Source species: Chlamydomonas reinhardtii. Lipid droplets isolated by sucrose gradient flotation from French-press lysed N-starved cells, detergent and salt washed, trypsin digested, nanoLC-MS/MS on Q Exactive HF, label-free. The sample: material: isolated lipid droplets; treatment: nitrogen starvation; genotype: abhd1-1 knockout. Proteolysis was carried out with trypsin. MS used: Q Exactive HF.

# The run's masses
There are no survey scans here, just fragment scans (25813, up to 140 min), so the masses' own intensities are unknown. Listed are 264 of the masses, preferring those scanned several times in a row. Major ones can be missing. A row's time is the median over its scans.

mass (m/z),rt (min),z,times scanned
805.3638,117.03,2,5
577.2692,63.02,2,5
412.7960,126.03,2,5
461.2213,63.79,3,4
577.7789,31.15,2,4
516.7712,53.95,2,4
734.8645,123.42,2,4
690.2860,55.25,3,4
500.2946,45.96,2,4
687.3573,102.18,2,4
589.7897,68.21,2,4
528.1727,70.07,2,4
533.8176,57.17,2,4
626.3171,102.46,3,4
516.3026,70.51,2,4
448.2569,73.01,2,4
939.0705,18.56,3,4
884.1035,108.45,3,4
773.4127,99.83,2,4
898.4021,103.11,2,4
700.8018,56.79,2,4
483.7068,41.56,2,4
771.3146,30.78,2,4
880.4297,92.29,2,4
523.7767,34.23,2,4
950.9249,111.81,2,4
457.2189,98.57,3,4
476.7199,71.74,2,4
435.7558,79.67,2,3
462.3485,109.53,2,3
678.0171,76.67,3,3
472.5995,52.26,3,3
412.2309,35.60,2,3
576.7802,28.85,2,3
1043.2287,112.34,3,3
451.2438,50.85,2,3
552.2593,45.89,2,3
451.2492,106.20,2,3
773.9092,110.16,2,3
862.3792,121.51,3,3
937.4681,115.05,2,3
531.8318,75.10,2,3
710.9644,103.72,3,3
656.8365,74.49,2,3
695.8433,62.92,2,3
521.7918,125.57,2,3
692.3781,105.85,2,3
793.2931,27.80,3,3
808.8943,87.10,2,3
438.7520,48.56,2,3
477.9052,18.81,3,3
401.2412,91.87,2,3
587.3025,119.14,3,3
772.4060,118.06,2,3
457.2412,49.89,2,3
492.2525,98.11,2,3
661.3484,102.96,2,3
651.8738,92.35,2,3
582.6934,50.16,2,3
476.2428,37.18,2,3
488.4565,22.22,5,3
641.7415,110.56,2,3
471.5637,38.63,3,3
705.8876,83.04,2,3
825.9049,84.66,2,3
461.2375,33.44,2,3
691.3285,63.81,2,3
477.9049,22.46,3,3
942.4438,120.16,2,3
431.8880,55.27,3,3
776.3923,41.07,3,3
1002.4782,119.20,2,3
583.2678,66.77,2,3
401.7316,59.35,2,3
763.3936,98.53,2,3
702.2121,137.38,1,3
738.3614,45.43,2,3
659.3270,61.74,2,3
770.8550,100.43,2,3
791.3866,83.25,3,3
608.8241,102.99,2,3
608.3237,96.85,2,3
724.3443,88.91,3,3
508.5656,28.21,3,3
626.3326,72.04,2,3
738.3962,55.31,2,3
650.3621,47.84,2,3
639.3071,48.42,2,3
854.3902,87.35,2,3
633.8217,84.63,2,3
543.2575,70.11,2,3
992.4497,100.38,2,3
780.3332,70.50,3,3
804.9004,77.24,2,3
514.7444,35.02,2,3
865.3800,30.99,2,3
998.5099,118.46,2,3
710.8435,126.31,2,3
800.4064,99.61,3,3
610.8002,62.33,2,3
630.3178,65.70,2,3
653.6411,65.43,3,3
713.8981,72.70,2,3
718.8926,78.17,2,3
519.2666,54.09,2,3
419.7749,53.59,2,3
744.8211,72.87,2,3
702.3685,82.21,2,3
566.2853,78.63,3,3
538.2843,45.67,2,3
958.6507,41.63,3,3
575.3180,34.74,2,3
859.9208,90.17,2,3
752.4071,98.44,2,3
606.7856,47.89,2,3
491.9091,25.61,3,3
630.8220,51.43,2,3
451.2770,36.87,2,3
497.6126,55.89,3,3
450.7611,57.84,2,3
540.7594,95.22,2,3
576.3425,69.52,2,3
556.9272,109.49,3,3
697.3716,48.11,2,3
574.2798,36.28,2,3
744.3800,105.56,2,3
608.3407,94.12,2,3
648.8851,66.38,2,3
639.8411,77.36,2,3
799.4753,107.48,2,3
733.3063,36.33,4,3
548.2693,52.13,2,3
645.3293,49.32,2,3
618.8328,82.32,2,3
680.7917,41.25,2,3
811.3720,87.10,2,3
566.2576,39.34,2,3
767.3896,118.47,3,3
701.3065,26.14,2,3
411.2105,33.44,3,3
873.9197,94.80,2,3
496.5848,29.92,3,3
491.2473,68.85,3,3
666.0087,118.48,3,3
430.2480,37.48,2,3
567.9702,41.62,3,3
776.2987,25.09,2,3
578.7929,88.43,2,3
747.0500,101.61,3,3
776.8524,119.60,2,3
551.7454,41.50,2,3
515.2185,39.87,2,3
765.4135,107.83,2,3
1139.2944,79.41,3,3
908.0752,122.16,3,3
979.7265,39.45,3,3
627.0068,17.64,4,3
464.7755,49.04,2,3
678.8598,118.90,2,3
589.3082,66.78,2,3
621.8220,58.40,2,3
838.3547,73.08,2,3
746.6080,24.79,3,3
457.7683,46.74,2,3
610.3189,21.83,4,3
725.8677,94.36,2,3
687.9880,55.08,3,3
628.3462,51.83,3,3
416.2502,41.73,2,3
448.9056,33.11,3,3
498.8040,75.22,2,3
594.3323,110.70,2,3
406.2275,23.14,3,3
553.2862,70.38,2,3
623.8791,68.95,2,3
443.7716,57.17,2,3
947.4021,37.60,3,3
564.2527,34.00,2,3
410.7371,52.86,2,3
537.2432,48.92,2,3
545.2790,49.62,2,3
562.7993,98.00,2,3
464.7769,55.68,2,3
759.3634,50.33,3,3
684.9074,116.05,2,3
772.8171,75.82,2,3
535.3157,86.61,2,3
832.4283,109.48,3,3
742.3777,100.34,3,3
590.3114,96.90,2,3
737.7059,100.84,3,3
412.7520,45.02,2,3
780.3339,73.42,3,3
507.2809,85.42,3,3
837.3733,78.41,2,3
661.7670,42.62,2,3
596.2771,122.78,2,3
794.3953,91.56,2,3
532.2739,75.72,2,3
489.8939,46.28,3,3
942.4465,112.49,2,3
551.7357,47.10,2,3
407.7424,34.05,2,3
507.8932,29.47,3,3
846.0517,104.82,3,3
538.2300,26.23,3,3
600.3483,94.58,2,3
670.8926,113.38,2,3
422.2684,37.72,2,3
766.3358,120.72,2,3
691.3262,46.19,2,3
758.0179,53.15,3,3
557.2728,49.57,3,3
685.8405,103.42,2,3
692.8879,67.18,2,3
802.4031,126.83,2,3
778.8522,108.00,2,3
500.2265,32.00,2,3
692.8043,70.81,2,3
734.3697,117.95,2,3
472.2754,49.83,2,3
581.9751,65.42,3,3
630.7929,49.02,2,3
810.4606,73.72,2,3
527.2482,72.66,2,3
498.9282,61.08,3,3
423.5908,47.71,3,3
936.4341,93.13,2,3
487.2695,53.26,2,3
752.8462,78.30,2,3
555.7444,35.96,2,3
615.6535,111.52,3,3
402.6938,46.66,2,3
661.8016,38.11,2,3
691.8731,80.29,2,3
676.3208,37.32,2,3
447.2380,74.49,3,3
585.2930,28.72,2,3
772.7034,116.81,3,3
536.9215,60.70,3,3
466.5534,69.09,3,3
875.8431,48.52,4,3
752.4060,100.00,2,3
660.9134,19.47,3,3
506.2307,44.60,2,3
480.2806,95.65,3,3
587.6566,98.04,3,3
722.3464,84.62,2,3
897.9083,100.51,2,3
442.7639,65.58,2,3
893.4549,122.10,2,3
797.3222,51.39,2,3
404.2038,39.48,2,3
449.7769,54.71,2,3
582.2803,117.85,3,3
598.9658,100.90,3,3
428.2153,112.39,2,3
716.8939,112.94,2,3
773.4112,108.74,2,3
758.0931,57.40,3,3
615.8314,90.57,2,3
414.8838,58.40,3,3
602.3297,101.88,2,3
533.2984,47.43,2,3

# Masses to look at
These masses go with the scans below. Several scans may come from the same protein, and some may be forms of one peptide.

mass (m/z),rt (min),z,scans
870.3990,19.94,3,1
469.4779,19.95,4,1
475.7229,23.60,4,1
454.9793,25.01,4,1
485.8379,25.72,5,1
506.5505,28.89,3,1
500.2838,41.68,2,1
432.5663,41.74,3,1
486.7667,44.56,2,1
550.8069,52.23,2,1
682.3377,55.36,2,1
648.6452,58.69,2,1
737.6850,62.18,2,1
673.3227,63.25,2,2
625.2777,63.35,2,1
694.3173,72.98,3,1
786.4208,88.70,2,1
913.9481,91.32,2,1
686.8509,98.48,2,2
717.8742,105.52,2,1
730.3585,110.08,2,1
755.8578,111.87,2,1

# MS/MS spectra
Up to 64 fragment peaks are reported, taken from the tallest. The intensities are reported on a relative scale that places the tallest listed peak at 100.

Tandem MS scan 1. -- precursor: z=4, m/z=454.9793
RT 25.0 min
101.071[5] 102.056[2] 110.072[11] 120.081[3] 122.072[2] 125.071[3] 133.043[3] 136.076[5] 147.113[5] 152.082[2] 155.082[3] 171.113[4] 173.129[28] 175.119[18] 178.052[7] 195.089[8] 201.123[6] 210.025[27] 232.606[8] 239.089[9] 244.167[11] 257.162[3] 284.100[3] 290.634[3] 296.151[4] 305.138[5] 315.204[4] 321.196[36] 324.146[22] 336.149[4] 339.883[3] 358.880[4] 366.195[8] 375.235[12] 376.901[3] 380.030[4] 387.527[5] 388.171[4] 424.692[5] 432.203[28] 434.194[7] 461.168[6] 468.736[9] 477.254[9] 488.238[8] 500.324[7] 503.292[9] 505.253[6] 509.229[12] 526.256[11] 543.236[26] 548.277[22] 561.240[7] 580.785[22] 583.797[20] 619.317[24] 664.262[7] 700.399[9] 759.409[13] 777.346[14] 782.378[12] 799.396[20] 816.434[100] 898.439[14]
Hits:
#1 HWQGQGLGHGQQQTVR | 99%
Source protein: Uncharacterized protein (CHLRE_03g196700v5, A0A2K3DYQ2)
Ion assignments: 101.071 is Imm-Q | 110.072 is Imm-H | 175.119 is y1 | 257.162 is y2-NH3 | 296.151 is a2 | 324.146 is b2 | 375.235 is y3 | 434.194 is b3-H2O | 468.736 is y8-NH3++ | 477.254 is y8++ | 503.292 is y4 | 509.229 is b4 | 548.277 is b15+++ | 759.409 is y6 | 799.396 is y7-NH3 | 816.434 is y7

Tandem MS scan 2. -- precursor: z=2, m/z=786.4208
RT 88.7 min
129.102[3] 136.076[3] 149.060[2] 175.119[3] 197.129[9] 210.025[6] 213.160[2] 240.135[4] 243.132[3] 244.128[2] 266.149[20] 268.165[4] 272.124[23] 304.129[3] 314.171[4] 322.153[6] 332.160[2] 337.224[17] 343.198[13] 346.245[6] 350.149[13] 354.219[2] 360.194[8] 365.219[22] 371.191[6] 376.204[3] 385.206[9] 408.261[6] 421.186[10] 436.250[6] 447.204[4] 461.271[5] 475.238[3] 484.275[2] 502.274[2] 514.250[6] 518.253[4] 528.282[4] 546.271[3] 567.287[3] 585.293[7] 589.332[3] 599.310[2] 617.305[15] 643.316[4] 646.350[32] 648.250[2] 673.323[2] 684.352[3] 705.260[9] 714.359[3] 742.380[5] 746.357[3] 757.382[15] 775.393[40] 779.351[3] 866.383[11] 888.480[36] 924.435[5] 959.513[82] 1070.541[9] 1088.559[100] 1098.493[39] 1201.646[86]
Hits:
#1 VGDVLEAIEGGADKAK | 99%
Source protein: Uncharacterized protein (CHLRE_13g567600v5, A8HRZ4)
Ion assignments: 129.102 is a2 | 213.160 is internal VL | 243.132 is internal LE | 244.128 is a3 | 272.124 is b3 | 314.171 is internal LEA | 343.198 is a4 | 346.245 is y3 | 371.191 is b4 | 385.206 is internal GDVL | 461.271 is y4 | 484.275 is b5 | 589.332 is y6 | 646.350 is y7 | 684.352 is b7 | 757.382 is y8-H2O | 775.393 is y8 | 888.480 is y9 | 959.513 is y10 | 1070.541 is y11-H2O | 1088.559 is y11 | 1201.646 is y12

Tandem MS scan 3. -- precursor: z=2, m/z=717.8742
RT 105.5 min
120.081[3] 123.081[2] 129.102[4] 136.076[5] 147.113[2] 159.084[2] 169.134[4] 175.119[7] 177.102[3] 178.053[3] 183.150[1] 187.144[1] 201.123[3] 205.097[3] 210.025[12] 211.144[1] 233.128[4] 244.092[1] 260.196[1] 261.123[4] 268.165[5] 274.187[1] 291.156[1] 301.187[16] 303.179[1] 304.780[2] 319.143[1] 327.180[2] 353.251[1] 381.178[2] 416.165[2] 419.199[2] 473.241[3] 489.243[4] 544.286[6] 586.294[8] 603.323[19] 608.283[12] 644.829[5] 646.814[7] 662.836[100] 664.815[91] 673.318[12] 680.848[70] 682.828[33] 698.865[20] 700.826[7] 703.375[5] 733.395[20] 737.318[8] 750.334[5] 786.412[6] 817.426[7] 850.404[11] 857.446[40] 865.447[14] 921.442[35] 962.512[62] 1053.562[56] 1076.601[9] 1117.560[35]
Hits:
#1 GFLPVALEASM[Oxidation]QR | 98%
Source protein: Sfi1 spindle body domain-containing protein (CHLRE_04g215800v5, A0A2K3DTQ9)
Ion assignments: 120.081 is Imm-F | 175.119 is y1 | 177.102 is a2 | 205.097 is b2 | 268.165 is internal PVA | 303.179 is y2 | 544.286 is y5-CH4SO | 608.283 is y5 | 680.848 is y12-NH3++ | 737.318 is y6 | 786.412 is y7-CH4SO | 850.404 is y7 | 857.446 is y8-CH4SO | 921.442 is y8 | 1053.562 is y10-CH4SO | 1117.560 is y10

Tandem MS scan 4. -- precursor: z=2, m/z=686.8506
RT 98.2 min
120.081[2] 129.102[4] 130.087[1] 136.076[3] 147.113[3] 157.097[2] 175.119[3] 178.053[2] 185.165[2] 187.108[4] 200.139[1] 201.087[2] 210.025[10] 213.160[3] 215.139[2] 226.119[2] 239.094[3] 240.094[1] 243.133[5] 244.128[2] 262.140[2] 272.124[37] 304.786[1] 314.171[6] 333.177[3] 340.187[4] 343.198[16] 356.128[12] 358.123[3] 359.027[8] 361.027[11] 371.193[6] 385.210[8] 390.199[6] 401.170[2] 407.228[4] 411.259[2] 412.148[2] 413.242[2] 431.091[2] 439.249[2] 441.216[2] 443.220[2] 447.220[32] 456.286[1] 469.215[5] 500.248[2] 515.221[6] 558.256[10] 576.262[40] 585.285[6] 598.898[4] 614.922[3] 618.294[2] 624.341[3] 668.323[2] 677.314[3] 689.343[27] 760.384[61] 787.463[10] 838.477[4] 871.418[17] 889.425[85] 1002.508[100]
Against scan 2, this peptide measures about 199.14 Da lighter. Recurring here: that scan's b3 and b4. Moved by the same mass: that scan's y6 to 390.199 (y4 here), y7 to 447.220 (y5 here), y8 to 576.262 (y6 here), y9 to 689.343 (y7 here), y10 to 760.384 (y8 here).
Hits:
#1 VGDVLEAIEGGADK | 99%
Source protein: Uncharacterized protein (CHLRE_13g567600v5, A8HRZ4)
Ion assignments: 129.102 is a2 | 130.087 is y1-NH3 | 147.113 is y1 | 157.097 is b2 | 185.165 is internal VL-CO | 201.087 is internal EA | 213.160 is internal VL | 215.139 is internal LE-CO | 243.133 is internal LE | 244.128 is a3 | 262.140 is y2 | 272.124 is b3 | 314.171 is internal LEA | 333.177 is y3 | 343.198 is a4 | 371.193 is b4 | 385.210 is internal GDVL | 390.199 is y4 | 413.242 is internal VLEA | 447.220 is y5 | 558.256 is y6-H2O | 576.262 is y6 | 689.343 is y7 | 760.384 is y8 | 871.418 is y9-H2O | 889.425 is y9 | 1002.508 is y10

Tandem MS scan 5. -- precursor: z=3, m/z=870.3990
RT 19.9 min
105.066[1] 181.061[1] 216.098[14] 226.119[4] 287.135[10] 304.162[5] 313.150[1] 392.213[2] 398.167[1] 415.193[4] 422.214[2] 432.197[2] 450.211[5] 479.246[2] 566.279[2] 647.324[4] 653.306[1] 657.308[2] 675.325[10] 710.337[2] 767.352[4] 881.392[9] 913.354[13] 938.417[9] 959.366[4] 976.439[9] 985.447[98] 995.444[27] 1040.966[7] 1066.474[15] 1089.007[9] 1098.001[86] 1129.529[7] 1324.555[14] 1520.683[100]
Hits:
#1 SQAQPQPQSHPVEEAGGGGGGSSSSTGK | 99%
Source protein: Uncharacterized protein (CHLRE_12g550450v5, A0A2K3D682)
Ion assignments: 216.098 is b2 | 226.119 is internal QP | 287.135 is b3 | 313.150 is internal PQS | 392.213 is y4 | 398.167 is b4-NH3 | 415.193 is b4 | 432.197 is y11-H2O++ | 450.211 is internal PQSH | 479.246 is y5 | 566.279 is y6 | 653.306 is y7 | 675.325 is internal PQPQSH | 710.337 is y8 | 767.352 is y9 | 881.392 is y11 | 938.417 is y12 | 976.439 is y22-H2O++ | 985.447 is y22++ | 995.444 is y13 | 1040.966 is y23-NH3++ | 1066.474 is y14 | 1089.007 is y24-H2O++ | 1098.001 is y24++ | 1324.555 is y16 | 1520.683 is y18

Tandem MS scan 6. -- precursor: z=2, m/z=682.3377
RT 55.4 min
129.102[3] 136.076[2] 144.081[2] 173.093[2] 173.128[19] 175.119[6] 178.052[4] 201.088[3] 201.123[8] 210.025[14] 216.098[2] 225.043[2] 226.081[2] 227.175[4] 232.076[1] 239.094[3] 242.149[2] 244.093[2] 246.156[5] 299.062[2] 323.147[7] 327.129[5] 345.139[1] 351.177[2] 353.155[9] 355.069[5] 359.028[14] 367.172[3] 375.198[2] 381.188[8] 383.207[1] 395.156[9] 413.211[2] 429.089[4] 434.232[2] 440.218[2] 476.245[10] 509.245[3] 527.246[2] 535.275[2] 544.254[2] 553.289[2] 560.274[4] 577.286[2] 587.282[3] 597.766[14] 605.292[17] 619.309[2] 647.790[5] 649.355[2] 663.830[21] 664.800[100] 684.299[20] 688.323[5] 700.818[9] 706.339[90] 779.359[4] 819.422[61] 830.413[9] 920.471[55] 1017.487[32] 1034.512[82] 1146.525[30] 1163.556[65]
Hits:
#1 SLENTLTETEAR | 99%
Ion assignments: 173.093 is internal EA-CO | 173.128 is a2 | 175.119 is y1 | 201.088 is internal EA | 201.123 is b2 | 216.098 is internal NT | 226.081 is internal EN-H2O | 244.093 is internal EN | 246.156 is y2 | 327.129 is internal ENT-H2O | 345.139 is internal ENT | 375.198 is y3 | 476.245 is y4 | 509.245 is y9-NH3++ | 527.246 is b5-H2O | 587.282 is y5-H2O | 605.292 is y5 | 688.323 is y6-H2O | 706.339 is y6 | 819.422 is y7 | 920.471 is y8 | 1017.487 is y9-NH3 | 1034.512 is y9 | 1146.525 is y10-NH3 | 1163.556 is y10

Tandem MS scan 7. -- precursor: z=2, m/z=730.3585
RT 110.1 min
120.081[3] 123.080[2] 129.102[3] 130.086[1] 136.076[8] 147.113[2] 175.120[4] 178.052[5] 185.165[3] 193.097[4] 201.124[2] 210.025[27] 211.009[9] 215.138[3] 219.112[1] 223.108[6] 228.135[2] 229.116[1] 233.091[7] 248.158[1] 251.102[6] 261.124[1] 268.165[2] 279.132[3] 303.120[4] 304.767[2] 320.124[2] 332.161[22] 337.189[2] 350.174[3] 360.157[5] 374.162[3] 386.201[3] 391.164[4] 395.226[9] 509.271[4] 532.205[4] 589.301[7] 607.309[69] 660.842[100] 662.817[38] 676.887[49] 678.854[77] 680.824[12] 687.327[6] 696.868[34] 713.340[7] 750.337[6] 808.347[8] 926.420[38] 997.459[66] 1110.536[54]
Hits:
#1 YSVLATW[Dioxidation]PDFTK | 90%
Source protein: Mitochondrial NADH:ubiquinone oxidoreductase 19 kDa subunit (CHLRE_09g416150v5, Q6QAY3)
Ion assignments: 120.081 is Imm-F | 129.102 is y1-H2O | 130.086 is y1-NH3 | 136.076 is Imm-Y | 147.113 is y1 | 223.108 is a2 | 233.091 is b2-H2O | 248.158 is y2 | 251.102 is b2 | 320.124 is internal TW[Dioxidation] | 332.161 is b3-H2O | 350.174 is b3 | 360.157 is internal PDF | 395.226 is y3 | 532.205 is internal TW[Dioxidation]PD | 589.301 is y5-H2O | 607.309 is y5 | 808.347 is y6-NH3 | 926.420 is y7 | 997.459 is y8 | 1110.536 is y9

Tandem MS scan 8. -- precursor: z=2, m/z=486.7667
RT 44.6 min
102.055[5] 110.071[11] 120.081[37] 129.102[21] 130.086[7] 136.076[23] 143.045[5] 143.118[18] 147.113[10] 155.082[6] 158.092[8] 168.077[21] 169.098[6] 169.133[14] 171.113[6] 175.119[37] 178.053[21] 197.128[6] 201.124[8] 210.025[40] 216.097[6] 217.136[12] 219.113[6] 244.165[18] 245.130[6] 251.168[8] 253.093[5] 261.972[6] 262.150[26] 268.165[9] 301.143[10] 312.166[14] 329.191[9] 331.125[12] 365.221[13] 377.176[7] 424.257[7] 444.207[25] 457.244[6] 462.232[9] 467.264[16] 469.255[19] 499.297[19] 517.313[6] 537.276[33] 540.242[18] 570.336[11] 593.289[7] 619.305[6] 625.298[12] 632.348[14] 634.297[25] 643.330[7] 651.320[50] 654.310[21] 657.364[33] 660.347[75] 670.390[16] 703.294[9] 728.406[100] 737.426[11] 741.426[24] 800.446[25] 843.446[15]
Hits:
#1 LMASAGIPGR | 99%
Source protein: DUF676 domain-containing protein (CHLRE_05g233850v5, A0A2K3DRS6)
Ion assignments: 158.092 is y1-NH3 | 175.119 is y1 | 216.097 is internal SAG | 217.136 is a2 | 245.130 is b2 | 268.165 is internal GIP | 312.166 is y3-NH3 | 329.191 is y3 | 499.297 is y5 | 570.336 is y6 | 657.364 is y7 | 728.406 is y8

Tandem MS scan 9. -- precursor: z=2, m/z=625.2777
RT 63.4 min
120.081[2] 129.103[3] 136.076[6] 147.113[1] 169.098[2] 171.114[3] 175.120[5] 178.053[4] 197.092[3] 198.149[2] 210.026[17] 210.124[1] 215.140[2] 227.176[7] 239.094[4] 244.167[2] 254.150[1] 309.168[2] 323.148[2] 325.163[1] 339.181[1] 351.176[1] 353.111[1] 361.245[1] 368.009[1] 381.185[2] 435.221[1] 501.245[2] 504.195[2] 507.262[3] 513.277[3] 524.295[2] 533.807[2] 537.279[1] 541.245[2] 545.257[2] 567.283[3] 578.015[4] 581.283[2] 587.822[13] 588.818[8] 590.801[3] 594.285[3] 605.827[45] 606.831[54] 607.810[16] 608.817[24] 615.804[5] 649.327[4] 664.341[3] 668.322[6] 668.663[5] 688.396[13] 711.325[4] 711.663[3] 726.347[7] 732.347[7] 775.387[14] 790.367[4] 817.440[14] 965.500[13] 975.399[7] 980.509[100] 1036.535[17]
Hits: no confident match

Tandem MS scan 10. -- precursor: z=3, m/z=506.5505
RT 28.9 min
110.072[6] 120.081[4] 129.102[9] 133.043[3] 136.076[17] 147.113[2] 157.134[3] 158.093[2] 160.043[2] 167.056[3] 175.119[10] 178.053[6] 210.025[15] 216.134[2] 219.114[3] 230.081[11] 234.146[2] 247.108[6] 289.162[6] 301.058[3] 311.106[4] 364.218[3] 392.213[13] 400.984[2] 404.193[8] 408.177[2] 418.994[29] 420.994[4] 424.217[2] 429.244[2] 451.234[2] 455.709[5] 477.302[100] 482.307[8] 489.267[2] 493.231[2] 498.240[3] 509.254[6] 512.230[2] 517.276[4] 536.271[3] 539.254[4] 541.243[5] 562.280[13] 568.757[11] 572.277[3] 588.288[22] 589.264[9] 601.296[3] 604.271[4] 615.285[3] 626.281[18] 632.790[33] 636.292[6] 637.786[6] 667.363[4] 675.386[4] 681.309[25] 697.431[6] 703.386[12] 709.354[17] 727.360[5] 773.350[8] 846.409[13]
Hits:
#1 YM[Oxidation]APEHFSGTM[Oxidation]SK | 99%
Source protein: Protein kinase domain-containing protein (CHLRE_13g566450v5, A0A2K3CZC6)
Ion assignments: 110.072 is Imm-H | 120.081 is Imm-F | 129.102 is y1-H2O | 136.076 is Imm-Y | 147.113 is y1 | 216.134 is y2-H2O | 234.146 is y2 | 247.108 is b2-CH4SO | 311.106 is b2 | 455.709 is y8++ | 539.254 is y5 | 562.280 is y6-CH4SO | 568.757 is y10++ | 572.277 is y11-CH4SO++ | 604.271 is y11++ | 626.281 is y6 | 709.354 is y7-CH4SO | 773.350 is y7 | 846.409 is y8-CH4SO

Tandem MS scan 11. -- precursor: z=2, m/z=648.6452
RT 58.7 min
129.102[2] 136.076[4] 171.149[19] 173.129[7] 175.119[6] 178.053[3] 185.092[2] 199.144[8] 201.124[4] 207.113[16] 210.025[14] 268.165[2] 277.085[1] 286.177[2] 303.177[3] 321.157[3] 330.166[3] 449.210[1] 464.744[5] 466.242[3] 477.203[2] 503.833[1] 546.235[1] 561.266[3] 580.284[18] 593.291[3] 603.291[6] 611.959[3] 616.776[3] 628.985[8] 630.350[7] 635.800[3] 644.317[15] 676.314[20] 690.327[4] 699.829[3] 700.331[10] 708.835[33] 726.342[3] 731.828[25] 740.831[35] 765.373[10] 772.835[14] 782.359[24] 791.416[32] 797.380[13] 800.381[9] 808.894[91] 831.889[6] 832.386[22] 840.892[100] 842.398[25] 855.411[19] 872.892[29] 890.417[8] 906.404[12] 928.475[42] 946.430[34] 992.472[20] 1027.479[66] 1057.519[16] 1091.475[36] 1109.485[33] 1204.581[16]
Hits: no reliable match
Seems to contain ions of: VVSIEM[Oxidation]FEHM[Oxidation]KNYQR (3+), giving 175.119 is y1 | 199.144 is b2 | 286.177 is b3 | 303.177 is y2 | 466.242 is y3 | 580.284 is y4 | 855.411 is y6 | 992.472 is y7

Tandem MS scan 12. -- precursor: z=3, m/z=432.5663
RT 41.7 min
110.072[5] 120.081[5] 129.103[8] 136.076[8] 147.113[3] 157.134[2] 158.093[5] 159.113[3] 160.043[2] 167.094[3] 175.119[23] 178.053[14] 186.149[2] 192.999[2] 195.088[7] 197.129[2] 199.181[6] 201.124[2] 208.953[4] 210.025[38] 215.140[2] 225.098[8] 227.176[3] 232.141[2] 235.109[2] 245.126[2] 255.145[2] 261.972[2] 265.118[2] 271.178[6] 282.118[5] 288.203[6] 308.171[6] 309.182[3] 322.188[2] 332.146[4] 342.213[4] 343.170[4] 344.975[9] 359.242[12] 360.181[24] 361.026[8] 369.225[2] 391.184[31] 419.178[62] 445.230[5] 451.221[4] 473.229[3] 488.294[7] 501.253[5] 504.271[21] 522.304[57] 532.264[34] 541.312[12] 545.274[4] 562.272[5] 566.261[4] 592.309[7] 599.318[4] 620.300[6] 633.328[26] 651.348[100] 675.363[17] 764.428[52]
Hits:
#1 SHGHIIEYALR | 99%
Source protein: DUF676 domain-containing protein (CHLRE_05g233850v5, A0A2K3DRS6)
Ion assignments: 110.072 is Imm-H | 136.076 is Imm-Y | 158.093 is y1-NH3 | 167.094 is internal HG-CO | 175.119 is y1 | 195.088 is internal HG | 199.181 is internal II-CO | 225.098 is b2 | 227.176 is internal II | 235.109 is internal YA | 271.178 is y2-NH3 | 282.118 is b3 | 288.203 is y2 | 308.171 is internal GHI | 332.146 is internal HGH | 342.213 is y3-NH3 | 359.242 is y3 | 391.184 is a4 | 419.178 is b4 | 445.230 is internal HGHI | 504.271 is a5 | 522.304 is y4 | 532.264 is b5 | 633.328 is y5-H2O | 651.348 is y5 | 764.428 is y6

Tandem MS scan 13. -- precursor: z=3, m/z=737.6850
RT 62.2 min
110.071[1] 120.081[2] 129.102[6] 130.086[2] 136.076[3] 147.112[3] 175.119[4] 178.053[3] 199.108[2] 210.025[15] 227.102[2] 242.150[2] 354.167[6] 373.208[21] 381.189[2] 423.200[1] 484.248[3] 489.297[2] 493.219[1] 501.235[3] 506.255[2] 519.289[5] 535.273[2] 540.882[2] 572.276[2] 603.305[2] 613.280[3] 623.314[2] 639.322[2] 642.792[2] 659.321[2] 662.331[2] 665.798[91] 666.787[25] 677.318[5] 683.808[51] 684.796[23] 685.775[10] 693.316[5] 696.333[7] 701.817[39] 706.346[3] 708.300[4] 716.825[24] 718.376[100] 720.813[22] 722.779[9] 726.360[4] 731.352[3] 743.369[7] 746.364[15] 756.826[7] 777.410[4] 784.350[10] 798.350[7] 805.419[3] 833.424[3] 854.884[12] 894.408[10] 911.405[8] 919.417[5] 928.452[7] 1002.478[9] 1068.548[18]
Hits:
#1 KGYTYDFEHGPHYLQPEK picked at isotope +2 | 85%
#2 anything else | 15%
Source protein: Uncharacterized protein (CHLRE_07g349350v5, A8IU42)
Ion assignments: 110.071 is Imm-H | 120.081 is Imm-F | 129.102 is y1-H2O | 130.086 is y1-NH3 | 136.076 is Imm-Y | 147.112 is y1 | 373.208 is y3 | 603.305 is y10++ | 659.321 is y11-NH3++ | 708.300 is b12-NH3++ | 716.825 is b12++ | 777.410 is y6 | 798.350 is b13++ | 854.884 is b14++ | 1068.548 is y9

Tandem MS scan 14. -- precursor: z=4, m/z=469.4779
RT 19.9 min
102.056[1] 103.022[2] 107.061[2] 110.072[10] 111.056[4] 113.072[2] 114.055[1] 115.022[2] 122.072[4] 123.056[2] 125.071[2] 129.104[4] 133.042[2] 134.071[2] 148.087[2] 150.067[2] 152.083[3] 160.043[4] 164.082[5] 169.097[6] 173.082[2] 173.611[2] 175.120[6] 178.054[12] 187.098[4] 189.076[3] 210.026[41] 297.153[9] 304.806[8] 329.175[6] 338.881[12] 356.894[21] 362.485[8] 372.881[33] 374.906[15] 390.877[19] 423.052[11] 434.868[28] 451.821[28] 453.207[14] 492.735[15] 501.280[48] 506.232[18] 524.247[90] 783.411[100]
Hits:
#1 HSLDAAPAQHAM[Oxidation]QPQTR | 90%
Source protein: Uncharacterized protein (CHLRE_12g550450v5, A0A2K3D682)
Ion assignments: 110.072 is Imm-H | 175.120 is y1 | 453.207 is b4 | 492.735 is y8++ | 501.280 is y4 | 506.232 is b5-H2O | 524.247 is b5 | 783.411 is y7-CH4SO

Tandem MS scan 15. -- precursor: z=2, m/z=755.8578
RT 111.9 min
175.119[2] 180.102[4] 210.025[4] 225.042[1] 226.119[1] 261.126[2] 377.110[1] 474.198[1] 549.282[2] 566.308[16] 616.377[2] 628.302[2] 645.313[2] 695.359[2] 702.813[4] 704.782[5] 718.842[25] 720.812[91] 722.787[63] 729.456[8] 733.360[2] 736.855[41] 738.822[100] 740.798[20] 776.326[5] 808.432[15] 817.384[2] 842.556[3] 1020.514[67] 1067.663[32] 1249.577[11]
Hits:
#1 LM[Oxidation]NDPDLEPFFR picked at isotope +1 | 99%
Source protein: Truncated hemoglobin 4 (THB4, R9RY64)
Ion assignments: 175.119 is y1 | 261.126 is b2 | 377.110 is internal M[Oxidation]ND | 549.282 is y4-NH3 | 566.308 is y4 | 808.432 is y6 | 1020.514 is y8 | 1249.577 is y10

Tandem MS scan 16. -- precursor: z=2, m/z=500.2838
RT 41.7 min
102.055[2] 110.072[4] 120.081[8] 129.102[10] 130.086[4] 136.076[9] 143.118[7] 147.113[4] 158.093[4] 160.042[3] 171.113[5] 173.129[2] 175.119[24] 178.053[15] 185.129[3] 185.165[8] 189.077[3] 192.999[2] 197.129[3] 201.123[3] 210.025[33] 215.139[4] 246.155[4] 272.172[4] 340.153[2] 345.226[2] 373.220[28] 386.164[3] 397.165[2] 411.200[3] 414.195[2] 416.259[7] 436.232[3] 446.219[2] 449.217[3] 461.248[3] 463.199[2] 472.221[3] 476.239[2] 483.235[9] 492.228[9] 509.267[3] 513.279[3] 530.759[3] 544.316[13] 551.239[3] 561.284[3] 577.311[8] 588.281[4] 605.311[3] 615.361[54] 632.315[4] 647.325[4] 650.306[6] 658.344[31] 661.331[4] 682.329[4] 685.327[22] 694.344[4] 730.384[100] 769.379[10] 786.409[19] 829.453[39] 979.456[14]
Hits:
#1 GLVDAQAVAR | 99%
Source protein: Sfi1 spindle body domain-containing protein (CHLRE_04g215800v5, A0A2K3DTQ9)
Ion assignments: 143.118 is a2 | 158.093 is y1-NH3 | 171.113 is b2 | 175.119 is y1 | 246.155 is y2 | 345.226 is y3 | 386.164 is internal DAQA | 414.195 is internal VDAQ | 416.259 is y4 | 544.316 is y5 | 615.361 is y6 | 730.384 is y7 | 829.453 is y8

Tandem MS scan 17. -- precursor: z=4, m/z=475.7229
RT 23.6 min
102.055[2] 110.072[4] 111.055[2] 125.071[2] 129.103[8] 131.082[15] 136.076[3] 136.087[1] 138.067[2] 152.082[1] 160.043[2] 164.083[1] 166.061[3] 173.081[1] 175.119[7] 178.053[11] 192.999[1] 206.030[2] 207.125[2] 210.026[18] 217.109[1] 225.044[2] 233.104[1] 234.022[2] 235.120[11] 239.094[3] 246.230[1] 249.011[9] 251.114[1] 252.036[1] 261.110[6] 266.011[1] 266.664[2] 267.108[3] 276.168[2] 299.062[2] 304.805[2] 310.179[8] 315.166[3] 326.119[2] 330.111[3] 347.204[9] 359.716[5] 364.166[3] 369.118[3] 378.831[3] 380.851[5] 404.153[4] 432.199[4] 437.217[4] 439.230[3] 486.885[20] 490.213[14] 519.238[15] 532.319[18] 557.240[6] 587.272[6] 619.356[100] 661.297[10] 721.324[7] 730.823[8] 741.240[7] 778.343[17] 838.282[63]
Hits:
#1 SASVPHEDEDDVSGKATR | 99%
Source protein: Uncharacterized protein (CHLRE_14g614800v5, A0A2K3CXH2)
Ion assignments: 102.055 is Imm-E | 110.072 is Imm-H | 131.082 is a2 | 175.119 is y1 | 207.125 is y6+++ | 235.120 is internal PH | 266.664 is y5++ | 267.108 is internal HE | 276.168 is y2 | 310.179 is y6++ | 347.204 is y3 | 359.716 is y7++ | 486.885 is y13+++ | 519.238 is y14+++ | 532.319 is y5 | 619.356 is y6 | 661.297 is y12++ | 721.324 is y13-NH3++ | 778.343 is y14++

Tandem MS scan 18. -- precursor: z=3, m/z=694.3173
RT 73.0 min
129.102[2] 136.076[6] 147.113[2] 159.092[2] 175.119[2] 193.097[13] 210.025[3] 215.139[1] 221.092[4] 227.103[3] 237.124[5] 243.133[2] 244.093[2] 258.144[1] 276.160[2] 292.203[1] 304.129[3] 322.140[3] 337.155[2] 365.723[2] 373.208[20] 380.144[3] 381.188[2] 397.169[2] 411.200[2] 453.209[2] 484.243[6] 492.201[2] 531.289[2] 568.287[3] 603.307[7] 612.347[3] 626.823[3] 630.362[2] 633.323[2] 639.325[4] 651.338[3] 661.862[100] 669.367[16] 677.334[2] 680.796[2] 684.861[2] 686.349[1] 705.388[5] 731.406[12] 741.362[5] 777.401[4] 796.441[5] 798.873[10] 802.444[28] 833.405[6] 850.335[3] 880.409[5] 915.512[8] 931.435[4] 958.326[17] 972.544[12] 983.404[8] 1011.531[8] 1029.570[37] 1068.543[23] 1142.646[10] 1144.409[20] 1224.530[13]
Hits:
#1 GYTYDFEHGPHYLQPEK | 99%
Source protein: Uncharacterized protein (CHLRE_07g349350v5, A8IU42)
Ion assignments: 129.102 is y1-H2O | 136.076 is Imm-Y | 147.113 is y1 | 193.097 is a2 | 221.092 is b2 | 258.144 is y2-H2O | 304.129 is b3-H2O | 322.140 is b3 | 373.208 is y3 | 380.144 is internal TYD | 484.243 is y4-NH3 | 603.307 is y10++ | 639.325 is internal PHYLQ | 741.362 is y12++ | 798.873 is y13++ | 880.409 is y14++ | 1011.531 is y8 | 1068.543 is y9
Probably co-isolated: ENLGGLATVQEVR (2+), giving 175.119 is y1 | 244.093 is b2 | 531.289 is y4 | 731.406 is y6 | 802.444 is y7 | 972.544 is y9 | 1029.570 is y10 | 1142.646 is y11

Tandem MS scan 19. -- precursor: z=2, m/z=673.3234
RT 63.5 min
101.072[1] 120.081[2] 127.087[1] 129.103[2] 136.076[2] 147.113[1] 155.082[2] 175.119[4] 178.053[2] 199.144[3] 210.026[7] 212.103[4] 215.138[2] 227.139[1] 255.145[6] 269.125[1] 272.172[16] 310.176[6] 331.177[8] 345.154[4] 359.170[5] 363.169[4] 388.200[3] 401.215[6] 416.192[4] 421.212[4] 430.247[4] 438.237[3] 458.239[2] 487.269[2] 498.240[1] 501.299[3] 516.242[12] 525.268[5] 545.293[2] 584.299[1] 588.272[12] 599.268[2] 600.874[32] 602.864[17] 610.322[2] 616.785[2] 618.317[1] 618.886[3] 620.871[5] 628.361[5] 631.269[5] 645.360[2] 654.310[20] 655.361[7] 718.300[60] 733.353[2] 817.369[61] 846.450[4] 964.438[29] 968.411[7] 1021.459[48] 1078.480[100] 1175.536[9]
Hits:
#1 LGPGGFVSDDEPR | 99%
Source protein: Uncharacterized protein (CHLRE_12g550450v5, A0A2K3D682)
Ion assignments: 120.081 is Imm-F | 127.087 is internal GP-CO | 155.082 is internal GP | 175.119 is y1 | 212.103 is internal GPG | 255.145 is y2-NH3 | 269.125 is internal GPGG | 272.172 is y2 | 359.170 is internal PGGF | 401.215 is y3 | 458.239 is internal PGGFV | 516.242 is y4 | 588.272 is y11++ | 616.785 is y12++ | 631.269 is y5 | 718.300 is y6 | 817.369 is y7 | 964.438 is y8 | 1021.459 is y9 | 1078.480 is y10 | 1175.536 is y11

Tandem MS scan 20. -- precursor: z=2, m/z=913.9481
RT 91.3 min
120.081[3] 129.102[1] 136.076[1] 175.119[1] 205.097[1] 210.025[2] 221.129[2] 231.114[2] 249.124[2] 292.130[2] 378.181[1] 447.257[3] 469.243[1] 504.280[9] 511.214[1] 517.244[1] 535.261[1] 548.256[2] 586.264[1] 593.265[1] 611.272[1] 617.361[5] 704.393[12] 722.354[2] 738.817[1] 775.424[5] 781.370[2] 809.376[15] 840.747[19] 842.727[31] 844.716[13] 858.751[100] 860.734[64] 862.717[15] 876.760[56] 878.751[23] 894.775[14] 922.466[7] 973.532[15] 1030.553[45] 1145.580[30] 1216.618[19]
Hits:
#1 FTFGSAADGPTASLGSNVK | 99%
Source protein: Mitochondrial NADH:ubiquinone oxidoreductase 19 kDa subunit (CHLRE_09g416150v5, Q6QAY3)
Ion assignments: 120.081 is Imm-F | 129.102 is y1-H2O | 221.129 is a2 | 231.114 is b2-H2O | 249.124 is b2 | 292.130 is internal FGS | 378.181 is b3-H2O | 447.257 is y4 | 504.280 is y5 | 617.361 is y6 | 704.393 is y7 | 775.424 is y8 | 973.532 is y10 | 1030.553 is y11 | 1145.580 is y12 | 1216.618 is y13

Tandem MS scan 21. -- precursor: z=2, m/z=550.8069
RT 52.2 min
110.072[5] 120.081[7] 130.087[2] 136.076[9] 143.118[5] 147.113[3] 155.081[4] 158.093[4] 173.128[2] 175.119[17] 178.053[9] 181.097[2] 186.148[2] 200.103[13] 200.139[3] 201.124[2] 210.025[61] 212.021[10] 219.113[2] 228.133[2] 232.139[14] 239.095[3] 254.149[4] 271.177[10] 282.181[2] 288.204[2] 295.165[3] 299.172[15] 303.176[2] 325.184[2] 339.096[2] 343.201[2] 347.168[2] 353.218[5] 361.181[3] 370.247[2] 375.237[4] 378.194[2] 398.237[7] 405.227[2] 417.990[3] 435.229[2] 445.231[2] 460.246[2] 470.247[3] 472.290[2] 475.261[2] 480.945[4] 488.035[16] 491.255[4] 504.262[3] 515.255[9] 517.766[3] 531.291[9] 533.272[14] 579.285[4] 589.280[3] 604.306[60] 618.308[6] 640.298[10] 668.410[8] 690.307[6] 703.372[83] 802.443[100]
Hits:
#1 GAAVVVGSLDGR | 99%
Source protein: DUF676 domain-containing protein (CHLRE_05g233850v5, A0A2K3DRS6)
Ion assignments: 158.093 is y1-NH3 | 173.128 is internal SL-CO | 175.119 is y1 | 200.103 is b3 | 201.124 is internal SL | 232.139 is y2 | 271.177 is a4 | 299.172 is b4 | 347.168 is y3 | 370.247 is a5 | 398.237 is b5 | 460.246 is y4 | 604.306 is y6 | 703.372 is y7 | 802.443 is y8

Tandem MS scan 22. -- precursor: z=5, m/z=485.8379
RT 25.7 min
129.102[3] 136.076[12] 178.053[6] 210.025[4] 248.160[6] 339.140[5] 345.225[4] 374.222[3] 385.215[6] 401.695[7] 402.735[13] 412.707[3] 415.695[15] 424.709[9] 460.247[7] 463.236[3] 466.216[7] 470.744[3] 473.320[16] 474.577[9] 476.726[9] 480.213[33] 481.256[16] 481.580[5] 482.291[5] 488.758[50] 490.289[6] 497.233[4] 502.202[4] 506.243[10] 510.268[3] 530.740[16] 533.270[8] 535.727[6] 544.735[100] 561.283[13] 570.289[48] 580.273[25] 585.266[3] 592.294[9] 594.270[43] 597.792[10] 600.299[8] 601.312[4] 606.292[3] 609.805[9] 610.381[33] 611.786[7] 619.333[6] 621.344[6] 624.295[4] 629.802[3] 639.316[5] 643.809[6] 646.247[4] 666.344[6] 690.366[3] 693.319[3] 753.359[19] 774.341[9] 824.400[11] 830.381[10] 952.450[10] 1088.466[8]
Hits:
#1 GGAEKYSHEEVVYGDGHHGLRK | 99%
Source protein: Uncharacterized protein (CHLRE_07g349350v5, A8IU42)
Ion assignments: 129.102 is y1-H2O | 136.076 is Imm-Y | 374.222 is y6++ | 402.735 is y7++ | 415.695 is b8++ | 460.247 is y8++ | 473.320 is y4 | 480.213 is b9++ | 488.758 is y9++ | 535.727 is b10-H2O++ | 544.735 is b10++ | 561.283 is y10-H2O++ | 570.289 is y10++ | 585.266 is b11-H2O++ | 594.270 is b11++ | 606.292 is b6 | 610.381 is y5 | 643.809 is b12++ | 693.319 is b7 | 830.381 is b8 | 1088.466 is b10

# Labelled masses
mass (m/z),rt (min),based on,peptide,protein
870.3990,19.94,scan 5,SQAQPQPQSHPVEEAGGGGGGSSSSTGK,Uncharacterized protein (A0A2K3D682)
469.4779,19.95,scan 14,HSLDAAPAQHAM[Oxidation]QPQTR,Uncharacterized protein (A0A2K3D682)
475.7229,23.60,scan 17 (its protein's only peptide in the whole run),SASVPHEDEDDVSGKATR,Uncharacterized protein (A0A2K3CXH2) (rests on one peptide)
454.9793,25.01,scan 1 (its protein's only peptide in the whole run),HWQGQGLGHGQQQTVR,Uncharacterized protein (A0A2K3DYQ2) (rests on one peptide)
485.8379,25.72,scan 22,GGAEKYSHEEVVYGDGHHGLRK,Uncharacterized protein (A8IU42)
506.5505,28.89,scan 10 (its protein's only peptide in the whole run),YM[Oxidation]APEHFSGTM[Oxidation]SK,Protein kinase domain-containing protein (A0A2K3CZC6) (rests on one peptide)
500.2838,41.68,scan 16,GLVDAQAVAR,Sfi1 spindle body domain-containing protein (A0A2K3DTQ9)
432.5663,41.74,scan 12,SHGHIIEYALR,DUF676 domain-containing protein (A0A2K3DRS6)
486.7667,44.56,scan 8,LMASAGIPGR,DUF676 domain-containing protein (A0A2K3DRS6)
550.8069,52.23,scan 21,GAAVVVGSLDGR,DUF676 domain-containing protein (A0A2K3DRS6)
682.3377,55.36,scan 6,SLENTLTETEAR,-
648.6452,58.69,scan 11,no label,-
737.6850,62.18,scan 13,KGYTYDFEHGPHYLQPEK picked at isotope +2,Uncharacterized protein (A8IU42)
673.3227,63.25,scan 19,LGPGGFVSDDEPR,Uncharacterized protein (A0A2K3D682)
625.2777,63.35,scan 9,no label,-
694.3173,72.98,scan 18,GYTYDFEHGPHYLQPEK,Uncharacterized protein (A8IU42)
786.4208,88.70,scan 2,VGDVLEAIEGGADKAK,Uncharacterized protein (A8HRZ4)
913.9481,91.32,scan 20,FTFGSAADGPTASLGSNVK,Mitochondrial NADH:ubiquinone oxidoreductase 19 kDa subunit (Q6QAY3)
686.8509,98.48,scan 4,VGDVLEAIEGGADK,Uncharacterized protein (A8HRZ4)
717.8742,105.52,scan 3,GFLPVALEASM[Oxidation]QR,Sfi1 spindle body domain-containing protein (A0A2K3DTQ9)
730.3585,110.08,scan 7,YSVLATW[Dioxidation]PDFTK,Mitochondrial NADH:ubiquinone oxidoreductase 19 kDa subunit (Q6QAY3)
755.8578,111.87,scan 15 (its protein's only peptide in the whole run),LM[Oxidation]NDPDLEPFFR picked at isotope +1,THB4 (rests on one peptide)

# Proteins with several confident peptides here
- Scans 2 and 4: 2 peptides of Uncharacterized protein (CHLRE_13g567600v5, A8HRZ4). These scans cover residues 157-172 of its 175 residues.
- Scans 3 and 16: 2 peptides of Sfi1 spindle body domain-containing protein (CHLRE_04g215800v5, A0A2K3DTQ9). These scans cover residues 1529-1541 and 1626-1635 of its 2365 residues.
- Scans 5, 14 and 19: 3 peptides of Uncharacterized protein (CHLRE_12g550450v5, A0A2K3D682). These scans cover residues 22-34, 379-395 and 489-516 of its 606 residues.
- Scans 7 and 20: 2 peptides of Mitochondrial NADH:ubiquinone oxidoreductase 19 kDa subunit (CHLRE_09g416150v5, Q6QAY3). These scans cover residues 34-52 and 117-128 of its 207 residues.
- Scans 8, 12 and 21: 3 peptides of DUF676 domain-containing protein (CHLRE_05g233850v5, A0A2K3DRS6). These scans cover residues 360-371, 377-386 and 1021-1031 of its 1035 residues.
- Scans 13, 18 and 22: 3 peptides of Uncharacterized protein (CHLRE_07g349350v5, A8IU42). These scans cover residues 27-65 of its 101 residues.